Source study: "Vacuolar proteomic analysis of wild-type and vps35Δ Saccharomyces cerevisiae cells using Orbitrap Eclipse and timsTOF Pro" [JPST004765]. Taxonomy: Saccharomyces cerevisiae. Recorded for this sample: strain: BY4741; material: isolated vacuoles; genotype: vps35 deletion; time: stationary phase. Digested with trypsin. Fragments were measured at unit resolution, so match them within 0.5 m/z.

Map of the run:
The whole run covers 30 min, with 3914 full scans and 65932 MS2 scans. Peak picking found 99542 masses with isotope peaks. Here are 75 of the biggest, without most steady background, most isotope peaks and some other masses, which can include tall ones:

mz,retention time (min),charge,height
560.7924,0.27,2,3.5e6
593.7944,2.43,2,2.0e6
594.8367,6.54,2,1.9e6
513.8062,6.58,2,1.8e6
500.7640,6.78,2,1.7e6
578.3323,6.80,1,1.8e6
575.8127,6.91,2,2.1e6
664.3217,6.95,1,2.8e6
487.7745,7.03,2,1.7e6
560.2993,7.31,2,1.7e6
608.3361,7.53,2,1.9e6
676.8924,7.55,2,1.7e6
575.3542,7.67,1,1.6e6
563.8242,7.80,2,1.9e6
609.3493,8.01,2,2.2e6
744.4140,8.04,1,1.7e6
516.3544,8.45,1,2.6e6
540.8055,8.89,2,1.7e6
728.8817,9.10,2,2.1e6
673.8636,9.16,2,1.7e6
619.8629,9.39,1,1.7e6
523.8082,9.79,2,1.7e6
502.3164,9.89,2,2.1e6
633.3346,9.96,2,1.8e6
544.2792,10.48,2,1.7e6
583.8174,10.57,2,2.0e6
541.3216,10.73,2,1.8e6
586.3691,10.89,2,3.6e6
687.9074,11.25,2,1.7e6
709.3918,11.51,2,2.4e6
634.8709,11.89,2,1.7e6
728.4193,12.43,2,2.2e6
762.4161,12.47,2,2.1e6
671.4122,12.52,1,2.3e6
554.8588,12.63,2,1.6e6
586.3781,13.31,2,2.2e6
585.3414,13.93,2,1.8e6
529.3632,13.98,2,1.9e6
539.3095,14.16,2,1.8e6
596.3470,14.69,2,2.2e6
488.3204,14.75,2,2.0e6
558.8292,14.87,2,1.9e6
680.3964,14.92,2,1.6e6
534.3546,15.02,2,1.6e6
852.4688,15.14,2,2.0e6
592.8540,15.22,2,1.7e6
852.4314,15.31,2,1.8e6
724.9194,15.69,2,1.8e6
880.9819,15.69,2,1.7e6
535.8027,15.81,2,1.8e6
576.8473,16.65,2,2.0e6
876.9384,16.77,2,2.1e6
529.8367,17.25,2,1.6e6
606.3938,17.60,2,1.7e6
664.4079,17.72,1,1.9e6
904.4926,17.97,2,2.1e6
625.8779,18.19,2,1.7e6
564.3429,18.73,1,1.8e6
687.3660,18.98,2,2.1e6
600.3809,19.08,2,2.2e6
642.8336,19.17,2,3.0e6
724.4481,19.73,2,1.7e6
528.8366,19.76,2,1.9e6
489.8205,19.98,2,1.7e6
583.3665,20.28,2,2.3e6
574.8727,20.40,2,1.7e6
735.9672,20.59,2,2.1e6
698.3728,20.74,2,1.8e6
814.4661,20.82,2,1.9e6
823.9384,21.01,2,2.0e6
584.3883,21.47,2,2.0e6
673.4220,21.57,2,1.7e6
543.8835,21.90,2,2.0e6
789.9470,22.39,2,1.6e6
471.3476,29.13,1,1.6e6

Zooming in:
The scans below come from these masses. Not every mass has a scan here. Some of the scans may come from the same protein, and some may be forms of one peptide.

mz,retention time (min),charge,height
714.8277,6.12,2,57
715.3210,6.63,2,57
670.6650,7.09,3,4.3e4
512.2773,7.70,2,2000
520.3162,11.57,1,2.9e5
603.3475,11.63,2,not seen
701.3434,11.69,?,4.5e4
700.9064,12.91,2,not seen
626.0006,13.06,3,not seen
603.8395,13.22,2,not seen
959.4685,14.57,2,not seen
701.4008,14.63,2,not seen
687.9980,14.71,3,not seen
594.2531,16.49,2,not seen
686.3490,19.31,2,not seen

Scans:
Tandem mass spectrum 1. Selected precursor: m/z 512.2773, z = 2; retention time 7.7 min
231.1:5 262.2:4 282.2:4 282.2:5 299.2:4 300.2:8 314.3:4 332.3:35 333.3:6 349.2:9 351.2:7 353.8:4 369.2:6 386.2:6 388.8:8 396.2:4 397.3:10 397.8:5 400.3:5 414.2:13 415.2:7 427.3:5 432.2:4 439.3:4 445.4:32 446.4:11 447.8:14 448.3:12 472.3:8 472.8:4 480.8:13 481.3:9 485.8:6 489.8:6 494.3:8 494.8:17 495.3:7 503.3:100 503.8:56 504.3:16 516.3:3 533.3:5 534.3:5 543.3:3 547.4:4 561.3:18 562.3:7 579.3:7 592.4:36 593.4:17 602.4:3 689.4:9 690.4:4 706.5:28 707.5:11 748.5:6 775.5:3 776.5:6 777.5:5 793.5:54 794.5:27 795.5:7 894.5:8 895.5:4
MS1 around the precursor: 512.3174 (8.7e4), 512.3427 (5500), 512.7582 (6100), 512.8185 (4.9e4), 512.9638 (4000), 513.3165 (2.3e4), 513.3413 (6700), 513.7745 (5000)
Fragment matches: 332.3 = y2, 445.4 = y3, 592.4 = y4, 706.5 = y5, 353.8 = y5^2, 793.5 = y6, 397.3 = y6^2, 894.5 = y7, 447.8 = y7^2, 231.1 = b2, 432.2 = b4, 579.3 = b5, 314.3 = y2-H2O, 427.3 = y3-H2O, 689.4 = y5-NH3, 775.5 = y6-H2O, 776.5 = y6-NH3, 300.2 = b3-H2O, 414.2 = b4-H2O, 561.3 = b5-H2O, 503.3 = p-H2O^2, 446.4 = y3+i, 593.4 = y4+i, 690.4 = y5-NH3+i, 707.5 = y5+i, 794.5 = y6+i, 895.5 = y7+i
What it could be:
* ETSNFIK[Carbamidomethyl]K	fair

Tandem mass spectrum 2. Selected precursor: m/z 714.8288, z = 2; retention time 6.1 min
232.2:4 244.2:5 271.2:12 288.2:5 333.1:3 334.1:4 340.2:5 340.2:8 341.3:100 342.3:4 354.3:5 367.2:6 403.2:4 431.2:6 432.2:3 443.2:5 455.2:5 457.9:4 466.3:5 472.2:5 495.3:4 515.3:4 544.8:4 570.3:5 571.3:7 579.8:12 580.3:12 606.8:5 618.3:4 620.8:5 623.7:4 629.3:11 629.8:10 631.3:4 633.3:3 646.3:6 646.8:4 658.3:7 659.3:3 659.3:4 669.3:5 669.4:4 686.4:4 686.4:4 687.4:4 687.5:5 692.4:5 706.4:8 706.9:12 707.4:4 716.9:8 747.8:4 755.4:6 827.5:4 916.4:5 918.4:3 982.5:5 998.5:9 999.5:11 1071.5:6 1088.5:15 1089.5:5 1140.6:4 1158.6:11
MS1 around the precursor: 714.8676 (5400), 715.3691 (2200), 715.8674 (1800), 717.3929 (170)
Fragment matches: 244.2 = y2, 341.3 = y3, 570.3 = y5, 755.4 = y6, 998.5 = y9, 1158.6 = y10, 579.8 = y10^2, 629.3 = y11^2, 686.4 = y12^2, 271.2 = b3, 431.2 = b4, 1088.5 = b10, 1140.6 = y10-H2O, 1071.5 = b10-NH3, 403.2 = a4, 646.3 = a7, 1089.5 = b10+i
What it could be:
* GNVC[Carbamidomethyl]GDAK[Carbamidomethyl]NDPPK	fair

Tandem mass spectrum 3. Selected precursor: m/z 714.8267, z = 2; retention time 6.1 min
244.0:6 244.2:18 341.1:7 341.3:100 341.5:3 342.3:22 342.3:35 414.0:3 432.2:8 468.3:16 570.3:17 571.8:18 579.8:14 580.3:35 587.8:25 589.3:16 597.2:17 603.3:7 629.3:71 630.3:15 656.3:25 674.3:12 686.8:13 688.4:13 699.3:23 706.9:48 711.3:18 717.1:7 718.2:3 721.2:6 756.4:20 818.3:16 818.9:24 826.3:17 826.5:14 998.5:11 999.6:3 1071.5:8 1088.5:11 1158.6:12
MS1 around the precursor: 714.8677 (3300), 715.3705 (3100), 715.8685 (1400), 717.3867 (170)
Fragment matches: 244.2 = y2, 341.3 = y3, 570.3 = y5, 826.3 = y7, 414.0 = y7^2, 998.5 = y9, 1158.6 = y10, 579.8 = y10^2, 629.3 = y11^2, 603.3 = b6, 674.3 = b7, 1088.5 = b10, 656.3 = b7-H2O, 1071.5 = b10-NH3, 999.6 = y9+i
What it could be:
* GNVC[Carbamidomethyl]GDAK[Carbamidomethyl]NDPPK	fair

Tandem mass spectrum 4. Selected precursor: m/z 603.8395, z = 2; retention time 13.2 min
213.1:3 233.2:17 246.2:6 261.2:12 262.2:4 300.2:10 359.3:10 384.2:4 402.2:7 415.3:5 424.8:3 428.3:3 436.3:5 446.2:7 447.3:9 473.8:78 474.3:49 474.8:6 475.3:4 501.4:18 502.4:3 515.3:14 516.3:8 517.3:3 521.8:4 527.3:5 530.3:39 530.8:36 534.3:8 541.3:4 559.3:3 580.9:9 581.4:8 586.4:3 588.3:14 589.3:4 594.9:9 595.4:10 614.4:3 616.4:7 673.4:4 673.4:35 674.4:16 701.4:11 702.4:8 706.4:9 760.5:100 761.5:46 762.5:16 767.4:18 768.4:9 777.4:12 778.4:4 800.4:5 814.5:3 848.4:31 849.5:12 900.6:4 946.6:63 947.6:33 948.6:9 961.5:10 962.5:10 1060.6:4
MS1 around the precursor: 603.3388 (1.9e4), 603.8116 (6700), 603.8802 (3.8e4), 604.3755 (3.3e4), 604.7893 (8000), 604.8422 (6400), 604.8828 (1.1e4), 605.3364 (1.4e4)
Fragment matches: 246.2 = y2, 359.3 = y3, 501.4 = y5, 616.4 = y6, 673.4 = y7, 760.5 = y8, 946.6 = y9, 473.8 = y9^2, 530.3 = y10^2, 261.2 = b2, 447.3 = b3, 534.3 = b4, 706.4 = b6, 777.4 = b7, 848.4 = b8, 961.5 = b9, 1060.6 = b10, 233.2 = a2, 594.9 = p-H2O^2, 502.4 = y5+i, 674.4 = y7+i, 761.5 = y8+i, 778.4 = b7+i, 849.5 = b8+i, 947.6 = y9+i
What it could be:
* FLK[Carboxymethyl]SGDAALVK	fair

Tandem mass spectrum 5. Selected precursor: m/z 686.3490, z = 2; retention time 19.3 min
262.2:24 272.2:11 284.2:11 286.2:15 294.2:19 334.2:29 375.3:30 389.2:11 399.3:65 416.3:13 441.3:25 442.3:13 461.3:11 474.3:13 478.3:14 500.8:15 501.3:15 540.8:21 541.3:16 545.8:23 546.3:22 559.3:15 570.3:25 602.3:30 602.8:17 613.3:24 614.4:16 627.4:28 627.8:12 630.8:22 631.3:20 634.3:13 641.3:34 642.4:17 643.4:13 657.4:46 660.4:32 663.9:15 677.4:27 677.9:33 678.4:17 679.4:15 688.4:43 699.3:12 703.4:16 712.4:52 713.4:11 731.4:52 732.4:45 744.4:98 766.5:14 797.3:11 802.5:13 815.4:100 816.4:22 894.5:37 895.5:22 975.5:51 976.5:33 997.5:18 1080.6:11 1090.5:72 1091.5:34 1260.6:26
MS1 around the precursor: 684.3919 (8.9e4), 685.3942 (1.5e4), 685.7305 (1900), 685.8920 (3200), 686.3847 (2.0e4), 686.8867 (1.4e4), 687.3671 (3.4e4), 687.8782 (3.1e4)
Fragment matches: 262.2 = y2, 375.3 = y3, 474.3 = y4, 660.4 = y5, 731.4 = y6, 894.5 = y7, 1080.6 = y8, 540.8 = y8^2, 478.3 = b4, 641.3 = b5, 712.4 = b6, 997.5 = b8, 461.3 = b4-NH3, 613.3 = a5 or b10^2, 677.4 = p-H2O^2, 713.4 = b6+i, 895.5 = y7+i
What it could be:
* GSFK[Carboxymethyl]YAWVLDK	fair

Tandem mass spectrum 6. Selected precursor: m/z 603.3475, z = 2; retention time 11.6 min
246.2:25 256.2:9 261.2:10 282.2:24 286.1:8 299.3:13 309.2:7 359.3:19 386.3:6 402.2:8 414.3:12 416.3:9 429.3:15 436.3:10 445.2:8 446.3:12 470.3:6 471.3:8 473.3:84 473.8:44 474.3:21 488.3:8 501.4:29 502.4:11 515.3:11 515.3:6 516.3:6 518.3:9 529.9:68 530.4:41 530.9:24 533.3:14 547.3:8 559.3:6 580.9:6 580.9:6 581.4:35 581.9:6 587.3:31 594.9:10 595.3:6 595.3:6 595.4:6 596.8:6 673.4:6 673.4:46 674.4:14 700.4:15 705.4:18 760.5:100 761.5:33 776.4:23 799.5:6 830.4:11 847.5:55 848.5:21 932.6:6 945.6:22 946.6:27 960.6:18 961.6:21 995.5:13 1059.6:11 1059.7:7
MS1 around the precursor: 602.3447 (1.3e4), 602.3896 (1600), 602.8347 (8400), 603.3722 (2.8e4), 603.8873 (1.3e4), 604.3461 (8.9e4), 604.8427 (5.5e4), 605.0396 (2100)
Fragment matches: 246.2 = y2, 359.3 = y3, 501.4 = y5, 673.4 = y7, 760.5 = y8, 945.6 = y9, 473.3 = y9^2, 529.9 = y10^2, 261.2 = b2, 446.3 = b3, 533.3 = b4, 705.4 = b6, 776.4 = b7, 847.5 = b8, 960.6 = b9, 1059.6 = b10, 429.3 = b3-NH3, 515.3 = b4-H2O, 830.4 = b8-NH3, 932.6 = a9, 502.4 = y5+i, 674.4 = y7+i, 761.5 = y8+i, 848.5 = b8+i
What it could be:
* FLK[Carbamidomethyl]SGDAALVK	good

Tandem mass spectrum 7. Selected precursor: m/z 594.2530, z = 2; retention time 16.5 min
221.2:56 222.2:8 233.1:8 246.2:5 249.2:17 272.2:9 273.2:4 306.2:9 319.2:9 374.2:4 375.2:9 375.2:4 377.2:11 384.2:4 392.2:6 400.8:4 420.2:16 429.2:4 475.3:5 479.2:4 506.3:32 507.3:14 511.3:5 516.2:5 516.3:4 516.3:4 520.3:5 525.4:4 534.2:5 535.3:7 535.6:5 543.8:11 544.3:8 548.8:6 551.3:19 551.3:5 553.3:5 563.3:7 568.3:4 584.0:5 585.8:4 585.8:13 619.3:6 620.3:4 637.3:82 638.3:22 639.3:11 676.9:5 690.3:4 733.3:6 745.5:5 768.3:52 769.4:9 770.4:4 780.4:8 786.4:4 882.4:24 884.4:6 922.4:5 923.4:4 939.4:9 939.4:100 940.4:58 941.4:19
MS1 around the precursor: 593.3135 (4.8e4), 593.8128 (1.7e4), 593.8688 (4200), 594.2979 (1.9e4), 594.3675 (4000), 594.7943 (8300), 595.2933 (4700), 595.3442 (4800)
Fragment matches: 246.2 = y2, 377.2 = y3, 506.3 = y4, 637.3 = y5, 319.2 = y5^2, 768.3 = y6, 882.4 = y7, 939.4 = y8, 543.8 = y9^2, 249.2 = b2, 306.2 = b3, 420.2 = b4, 551.3 = b5, 619.3 = y5-H2O, 922.4 = y8-NH3, 534.2 = b5-NH3, 221.2 = a2, 392.2 = a4, 507.3 = y4+i, 638.3 = y5+i, 769.4 = y6+i, 940.4 = y8+i
What it could be:
* TFGNMMEMAR	firm

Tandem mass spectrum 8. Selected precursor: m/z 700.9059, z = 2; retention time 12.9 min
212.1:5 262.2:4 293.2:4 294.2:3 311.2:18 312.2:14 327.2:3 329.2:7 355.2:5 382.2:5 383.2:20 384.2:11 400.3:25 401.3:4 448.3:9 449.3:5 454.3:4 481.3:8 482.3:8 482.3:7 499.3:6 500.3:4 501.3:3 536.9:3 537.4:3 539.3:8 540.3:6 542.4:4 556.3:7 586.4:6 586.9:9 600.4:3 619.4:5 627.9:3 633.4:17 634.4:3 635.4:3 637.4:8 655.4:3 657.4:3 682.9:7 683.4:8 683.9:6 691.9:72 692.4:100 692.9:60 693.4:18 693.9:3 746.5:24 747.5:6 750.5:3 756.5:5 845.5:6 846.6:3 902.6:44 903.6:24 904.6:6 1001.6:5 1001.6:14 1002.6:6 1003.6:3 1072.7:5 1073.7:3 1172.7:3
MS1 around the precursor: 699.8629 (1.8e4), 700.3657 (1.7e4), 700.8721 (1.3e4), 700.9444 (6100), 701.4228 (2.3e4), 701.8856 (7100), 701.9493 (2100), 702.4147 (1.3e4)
Fragment matches: 262.2 = y2, 448.3 = y4, 633.4 = y5, 746.5 = y6, 845.5 = y7, 902.6 = y8, 1001.6 = y9, 1072.7 = y10, 536.9 = y10^2, 586.4 = y11^2, 329.2 = b3, 400.3 = b4, 499.3 = b5, 556.3 = b6, 655.4 = b7, 212.1 = b2-H2O, 311.2 = b3-H2O, 382.2 = b4-H2O, 383.2 = b4-NH3, 481.3 = b5-H2O, 482.3 = b5-NH3, 539.3 = b6-NH3, 637.4 = b7-H2O, 750.5 = b8-H2O, 691.9 = p-H2O^2, 401.3 = b4+i, 634.4 = y5+i, 747.5 = y6+i, 846.6 = y7+i, 903.6 = y8+i, 1002.6 = y9+i, 1073.7 = y10+i
What it could be:
* QTVAVGVIK[Carbamidomethyl]SVDK	good

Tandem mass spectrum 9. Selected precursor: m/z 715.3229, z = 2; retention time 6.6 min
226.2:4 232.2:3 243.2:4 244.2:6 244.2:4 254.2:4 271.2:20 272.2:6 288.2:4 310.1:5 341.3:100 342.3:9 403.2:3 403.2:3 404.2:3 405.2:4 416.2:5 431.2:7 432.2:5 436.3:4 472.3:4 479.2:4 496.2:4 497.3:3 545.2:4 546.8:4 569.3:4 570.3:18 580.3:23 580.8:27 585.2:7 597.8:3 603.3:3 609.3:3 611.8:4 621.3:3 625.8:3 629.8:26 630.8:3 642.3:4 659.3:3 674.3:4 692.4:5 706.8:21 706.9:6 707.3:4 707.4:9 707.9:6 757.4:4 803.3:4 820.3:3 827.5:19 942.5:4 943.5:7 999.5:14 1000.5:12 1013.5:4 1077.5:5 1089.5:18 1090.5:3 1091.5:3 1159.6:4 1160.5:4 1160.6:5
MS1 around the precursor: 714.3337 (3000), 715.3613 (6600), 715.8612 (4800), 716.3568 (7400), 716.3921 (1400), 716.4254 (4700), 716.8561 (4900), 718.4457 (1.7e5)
Fragment matches: 244.2 = y2, 341.3 = y3, 570.3 = y5, 827.5 = y7, 942.5 = y8, 999.5 = y9, 1159.6 = y10, 580.3 = y10^2, 629.8 = y11^2, 271.2 = b3, 431.2 = b4, 603.3 = b6, 674.3 = b7, 1089.5 = b10, 226.2 = y2-H2O, 254.2 = b3-NH3, 585.2 = b6-H2O, 243.2 = a3, 403.2 = a4, 1090.5 = b10+i
What it could be:
* GNVC[Carbamidomethyl]GDAK[Carboxymethyl]NDPPK	fair

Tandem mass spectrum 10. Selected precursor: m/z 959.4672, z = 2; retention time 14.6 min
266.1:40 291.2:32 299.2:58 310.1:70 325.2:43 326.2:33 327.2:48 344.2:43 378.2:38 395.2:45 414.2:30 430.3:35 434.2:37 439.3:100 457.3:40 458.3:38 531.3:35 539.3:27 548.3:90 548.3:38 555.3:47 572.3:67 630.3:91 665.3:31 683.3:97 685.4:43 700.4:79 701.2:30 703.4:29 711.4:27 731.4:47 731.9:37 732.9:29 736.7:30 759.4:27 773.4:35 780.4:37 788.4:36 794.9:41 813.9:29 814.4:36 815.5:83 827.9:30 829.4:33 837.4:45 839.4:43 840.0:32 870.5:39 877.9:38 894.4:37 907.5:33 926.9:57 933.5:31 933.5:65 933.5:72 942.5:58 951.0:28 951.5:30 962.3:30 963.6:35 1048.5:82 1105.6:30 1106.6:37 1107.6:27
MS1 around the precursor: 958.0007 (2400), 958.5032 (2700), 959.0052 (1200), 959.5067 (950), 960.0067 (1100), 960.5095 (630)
Fragment matches: 434.2 = y4, 548.3 = y5, 685.4 = y6, 933.5 = y8, 1048.5 = y9, 1105.6 = y10, 731.4 = y13^2, 344.2 = b3, 457.3 = b4, 572.3 = b5, 700.4 = b6, 870.5 = b8, 327.2 = b3-NH3, 439.3 = b4-H2O, 555.3 = b5-NH3, 683.3 = b6-NH3, 701.2 = b6+i
What it could be:
* NQTIDQLGDTFHNTSVK	firm

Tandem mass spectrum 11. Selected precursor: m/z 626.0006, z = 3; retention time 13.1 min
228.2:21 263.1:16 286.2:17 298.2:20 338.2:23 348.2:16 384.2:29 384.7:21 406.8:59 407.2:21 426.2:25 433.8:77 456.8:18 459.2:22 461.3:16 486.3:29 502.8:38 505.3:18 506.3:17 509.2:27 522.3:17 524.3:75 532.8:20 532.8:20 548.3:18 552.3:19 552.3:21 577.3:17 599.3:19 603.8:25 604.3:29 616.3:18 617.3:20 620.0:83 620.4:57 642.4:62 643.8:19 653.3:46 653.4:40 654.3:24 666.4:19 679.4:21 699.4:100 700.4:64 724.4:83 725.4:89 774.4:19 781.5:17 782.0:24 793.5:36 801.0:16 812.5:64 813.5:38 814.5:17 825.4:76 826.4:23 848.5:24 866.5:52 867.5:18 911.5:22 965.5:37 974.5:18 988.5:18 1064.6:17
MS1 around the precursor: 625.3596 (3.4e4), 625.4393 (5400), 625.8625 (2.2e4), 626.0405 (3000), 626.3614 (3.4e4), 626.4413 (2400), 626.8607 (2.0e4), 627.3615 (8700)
Fragment matches: 505.3 = y5, 642.4 = y6, 699.4 = y7, 812.5 = y8, 406.8 = y8^2, 911.5 = y9, 653.3 = b5, 384.2 = b6^2, 866.5 = b7, 433.8 = b7^2, 965.5 = b8, 1064.6 = b9, 532.8 = b9^2, 793.5 = b14^2, 298.2 = b2-H2O, 522.3 = b4-H2O, 848.5 = b7-H2O, 620.0 = p-H2O^3, 813.5 = y8+i, 867.5 = b7+i
What it could be:
* EK[Carboxymethyl]SHINVVVIGHVDSGK	fair

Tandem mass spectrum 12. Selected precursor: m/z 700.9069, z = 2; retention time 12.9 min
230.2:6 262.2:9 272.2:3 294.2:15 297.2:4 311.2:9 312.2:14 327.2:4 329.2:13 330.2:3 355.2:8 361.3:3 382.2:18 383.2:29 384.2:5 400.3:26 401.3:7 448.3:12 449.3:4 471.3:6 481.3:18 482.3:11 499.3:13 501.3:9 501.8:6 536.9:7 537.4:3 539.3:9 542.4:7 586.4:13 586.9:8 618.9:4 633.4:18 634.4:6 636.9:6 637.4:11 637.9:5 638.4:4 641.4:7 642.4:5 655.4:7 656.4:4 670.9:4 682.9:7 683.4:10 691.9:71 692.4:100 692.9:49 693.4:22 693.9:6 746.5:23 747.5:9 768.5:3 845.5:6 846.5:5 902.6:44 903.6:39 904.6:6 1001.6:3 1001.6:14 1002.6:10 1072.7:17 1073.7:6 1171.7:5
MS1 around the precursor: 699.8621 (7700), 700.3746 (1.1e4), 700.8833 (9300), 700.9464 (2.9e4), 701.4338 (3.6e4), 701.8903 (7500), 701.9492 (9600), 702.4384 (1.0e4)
The same precursor as scan 8 and at about the same time. Recurring here: that scan's y5, y6, y7, y8, y9, y10, y10^2 and y11^2.
Fragment matches: 262.2 = y2, 361.3 = y3, 448.3 = y4, 633.4 = y5, 746.5 = y6, 845.5 = y7, 902.6 = y8, 1001.6 = y9, 501.3 = y9^2, 1072.7 = y10, 536.9 = y10^2, 1171.7 = y11, 586.4 = y11^2, 636.9 = y12^2, 230.2 = b2, 329.2 = b3, 400.3 = b4, 499.3 = b5, 655.4 = b7, 768.5 = b8, 311.2 = b3-H2O, 312.2 = b3-NH3, 382.2 = b4-H2O, 383.2 = b4-NH3, 481.3 = b5-H2O, 539.3 = b6-NH3, 637.4 = b7-H2O, 471.3 = a5, 691.9 = p-H2O^2, 384.2 = b4-NH3+i, 401.3 = b4+i, 449.3 = y4+i, 634.4 = y5+i, 747.5 = y6+i, 1002.6 = y9+i, 1073.7 = y10+i
What it could be:
* QTVAVGVIK[Carbamidomethyl]SVDK	fair

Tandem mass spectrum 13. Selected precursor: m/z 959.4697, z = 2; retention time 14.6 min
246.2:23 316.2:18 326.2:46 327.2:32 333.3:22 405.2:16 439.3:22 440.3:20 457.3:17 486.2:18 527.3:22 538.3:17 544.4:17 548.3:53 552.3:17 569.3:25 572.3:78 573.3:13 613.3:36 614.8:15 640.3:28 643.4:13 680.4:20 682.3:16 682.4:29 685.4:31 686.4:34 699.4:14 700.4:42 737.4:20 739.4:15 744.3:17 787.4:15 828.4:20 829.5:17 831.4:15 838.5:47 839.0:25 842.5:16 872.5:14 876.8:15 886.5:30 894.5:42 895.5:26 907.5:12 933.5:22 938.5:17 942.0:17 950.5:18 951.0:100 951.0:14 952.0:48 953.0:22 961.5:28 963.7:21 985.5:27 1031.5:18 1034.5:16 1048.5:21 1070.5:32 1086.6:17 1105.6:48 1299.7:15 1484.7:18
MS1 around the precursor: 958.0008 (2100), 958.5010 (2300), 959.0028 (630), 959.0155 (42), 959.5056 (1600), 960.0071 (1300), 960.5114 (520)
The same precursor as scan 10 and at about the same time. The peaks in common include that scan's b4, b5, b6, y5, y6, y8, y9 and y10.
Fragment matches: 246.2 = y2, 333.3 = y3, 548.3 = y5, 685.4 = y6, 933.5 = y8, 1048.5 = y9, 1105.6 = y10, 838.5 = y15^2, 457.3 = b4, 572.3 = b5, 700.4 = b6, 985.5 = b9, 1086.6 = b10, 1484.7 = b13, 886.5 = b16^2, 1031.5 = y9-NH3, 326.2 = b3-H2O, 439.3 = b4-H2O, 682.4 = b6-H2O, 544.4 = a5, 842.5 = a8, 316.2 = a3 or y3-NH3, 950.5 = p-H2O^2, 573.3 = b5+i
What it could be:
* NQTIDQLGDTFHNTSVK	firm

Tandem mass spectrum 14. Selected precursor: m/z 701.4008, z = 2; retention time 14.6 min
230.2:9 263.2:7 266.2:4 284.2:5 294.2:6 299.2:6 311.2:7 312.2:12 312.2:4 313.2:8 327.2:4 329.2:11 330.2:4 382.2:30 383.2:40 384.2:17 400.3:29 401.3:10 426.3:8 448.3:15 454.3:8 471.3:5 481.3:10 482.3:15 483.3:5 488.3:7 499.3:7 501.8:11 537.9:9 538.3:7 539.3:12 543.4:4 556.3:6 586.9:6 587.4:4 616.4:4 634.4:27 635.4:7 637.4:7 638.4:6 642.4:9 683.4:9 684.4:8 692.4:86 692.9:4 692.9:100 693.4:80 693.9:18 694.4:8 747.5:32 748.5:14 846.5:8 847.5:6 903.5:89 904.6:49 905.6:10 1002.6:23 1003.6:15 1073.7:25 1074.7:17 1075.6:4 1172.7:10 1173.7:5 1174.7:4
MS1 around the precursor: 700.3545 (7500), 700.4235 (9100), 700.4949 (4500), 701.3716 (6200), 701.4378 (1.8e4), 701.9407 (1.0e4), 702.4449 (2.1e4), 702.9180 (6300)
Compared with scan 8, the neutral mass is about 0.99 Da heavier. Shared peaks include scan 8's b3, b4, b5, b6, y4 and y11^2.
Fragment matches: 448.3 = y4, 634.4 = y5, 747.5 = y6, 846.5 = y7, 903.5 = y8, 1002.6 = y9, 501.8 = y9^2, 1073.7 = y10, 1172.7 = y11, 586.9 = y11^2, 230.2 = b2, 329.2 = b3, 400.3 = b4, 499.3 = b5, 556.3 = b6, 616.4 = y5-H2O, 311.2 = b3-H2O, 312.2 = b3-NH3, 382.2 = b4-H2O, 383.2 = b4-NH3, 481.3 = b5-H2O, 482.3 = b5-NH3, 538.3 = b6-H2O, 539.3 = b6-NH3, 471.3 = a5, 692.4 = p-H2O^2, 401.3 = b4+i, 483.3 = b5-NH3+i, 635.4 = y5+i, 748.5 = y6+i, 904.6 = y8+i, 1003.6 = y9+i, 1074.7 = y10+i, 1173.7 = y11+i
What it could be:
* QTVAVGVIK[Carboxymethyl]SVDK	fair

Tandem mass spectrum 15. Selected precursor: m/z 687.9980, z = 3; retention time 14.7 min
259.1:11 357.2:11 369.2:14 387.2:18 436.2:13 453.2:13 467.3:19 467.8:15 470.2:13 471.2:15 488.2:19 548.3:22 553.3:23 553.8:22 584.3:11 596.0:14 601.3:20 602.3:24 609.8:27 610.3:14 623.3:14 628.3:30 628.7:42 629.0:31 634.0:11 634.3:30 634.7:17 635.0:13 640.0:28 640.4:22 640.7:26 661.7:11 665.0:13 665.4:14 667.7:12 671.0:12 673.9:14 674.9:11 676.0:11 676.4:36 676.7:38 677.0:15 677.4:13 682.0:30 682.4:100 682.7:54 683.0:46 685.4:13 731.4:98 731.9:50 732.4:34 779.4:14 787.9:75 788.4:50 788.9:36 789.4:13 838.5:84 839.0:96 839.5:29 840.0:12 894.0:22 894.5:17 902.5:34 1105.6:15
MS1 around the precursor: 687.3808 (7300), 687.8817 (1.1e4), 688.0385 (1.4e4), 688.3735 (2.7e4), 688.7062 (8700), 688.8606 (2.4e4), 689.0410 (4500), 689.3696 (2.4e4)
Against scan 13, the neutral mass is about 144.05 Da heavier. Shared peaks include that scan's y5, y6, y10 and y15^2. Shifted by that mass: scan 13's b4 to 601.3 (b6 here).
Fragment matches: 548.3 = y5, 685.4 = y6, 467.3 = y8^2, 1105.6 = y10, 553.3 = y10^2, 609.8 = y11^2, 673.9 = y12^2, 731.4 = y13^2, 787.9 = y14^2, 838.5 = y15^2, 902.5 = y16^2, 259.1 = b3, 387.2 = b4, 488.2 = b5, 601.3 = b6, 471.2 = b5-NH3, 584.3 = b6-NH3, 369.2 = b4-H2O or y10^3, 470.2 = b5-H2O or b9-H2O^2, 682.4 = p-H2O^3
What it could be:
* GSNQTIDQLGDTFHNTSVK	firm

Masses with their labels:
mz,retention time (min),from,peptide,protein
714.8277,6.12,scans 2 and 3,GNVC[Carbamidomethyl]GDAK[Carbamidomethyl]NDPPK (uncertain),"TEF1, if the peptide is right"
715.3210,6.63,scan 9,GNVC[Carbamidomethyl]GDAK[Carboxymethyl]NDPPK (uncertain),"TEF1, if the peptide is right"
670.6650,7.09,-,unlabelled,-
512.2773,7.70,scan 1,ETSNFIK[Carbamidomethyl]K (uncertain),"TEF1, if the peptide is right"
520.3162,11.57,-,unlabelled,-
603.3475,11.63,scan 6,FLK[Carbamidomethyl]SGDAALVK,TEF1
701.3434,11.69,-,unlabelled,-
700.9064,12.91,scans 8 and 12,QTVAVGVIK[Carbamidomethyl]SVDK,TEF1
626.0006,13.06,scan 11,EK[Carboxymethyl]SHINVVVIGHVDSGK (uncertain),"TEF1, if the peptide is right"
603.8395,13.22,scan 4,FLK[Carboxymethyl]SGDAALVK (uncertain),"TEF1, if the peptide is right"
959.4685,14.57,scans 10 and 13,NQTIDQLGDTFHNTSVK,BET1
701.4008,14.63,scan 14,QTVAVGVIK[Carboxymethyl]SVDK (uncertain),"TEF1, if the peptide is right"
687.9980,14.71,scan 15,GSNQTIDQLGDTFHNTSVK,BET1
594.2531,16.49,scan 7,TFGNMMEMAR,BET1
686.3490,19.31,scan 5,GSFK[Carboxymethyl]YAWVLDK (uncertain),"TEF1, if the peptide is right"

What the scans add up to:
- Scans 6 and 8: 2 peptides of Elongation factor 1-alpha (TEF1, P02994). These scans cover residues 391-401 and 429-441 of its 458 residues. Scans 1, 2, 3, 4, 5, 9, 11, 12 and 14 may belong here too.
- Scans 7, 10, 13 and 15: 3 peptides of Protein transport protein BET1 (BET1, P22804). These scans cover residues 85-103 and 107-116 of its 142 residues.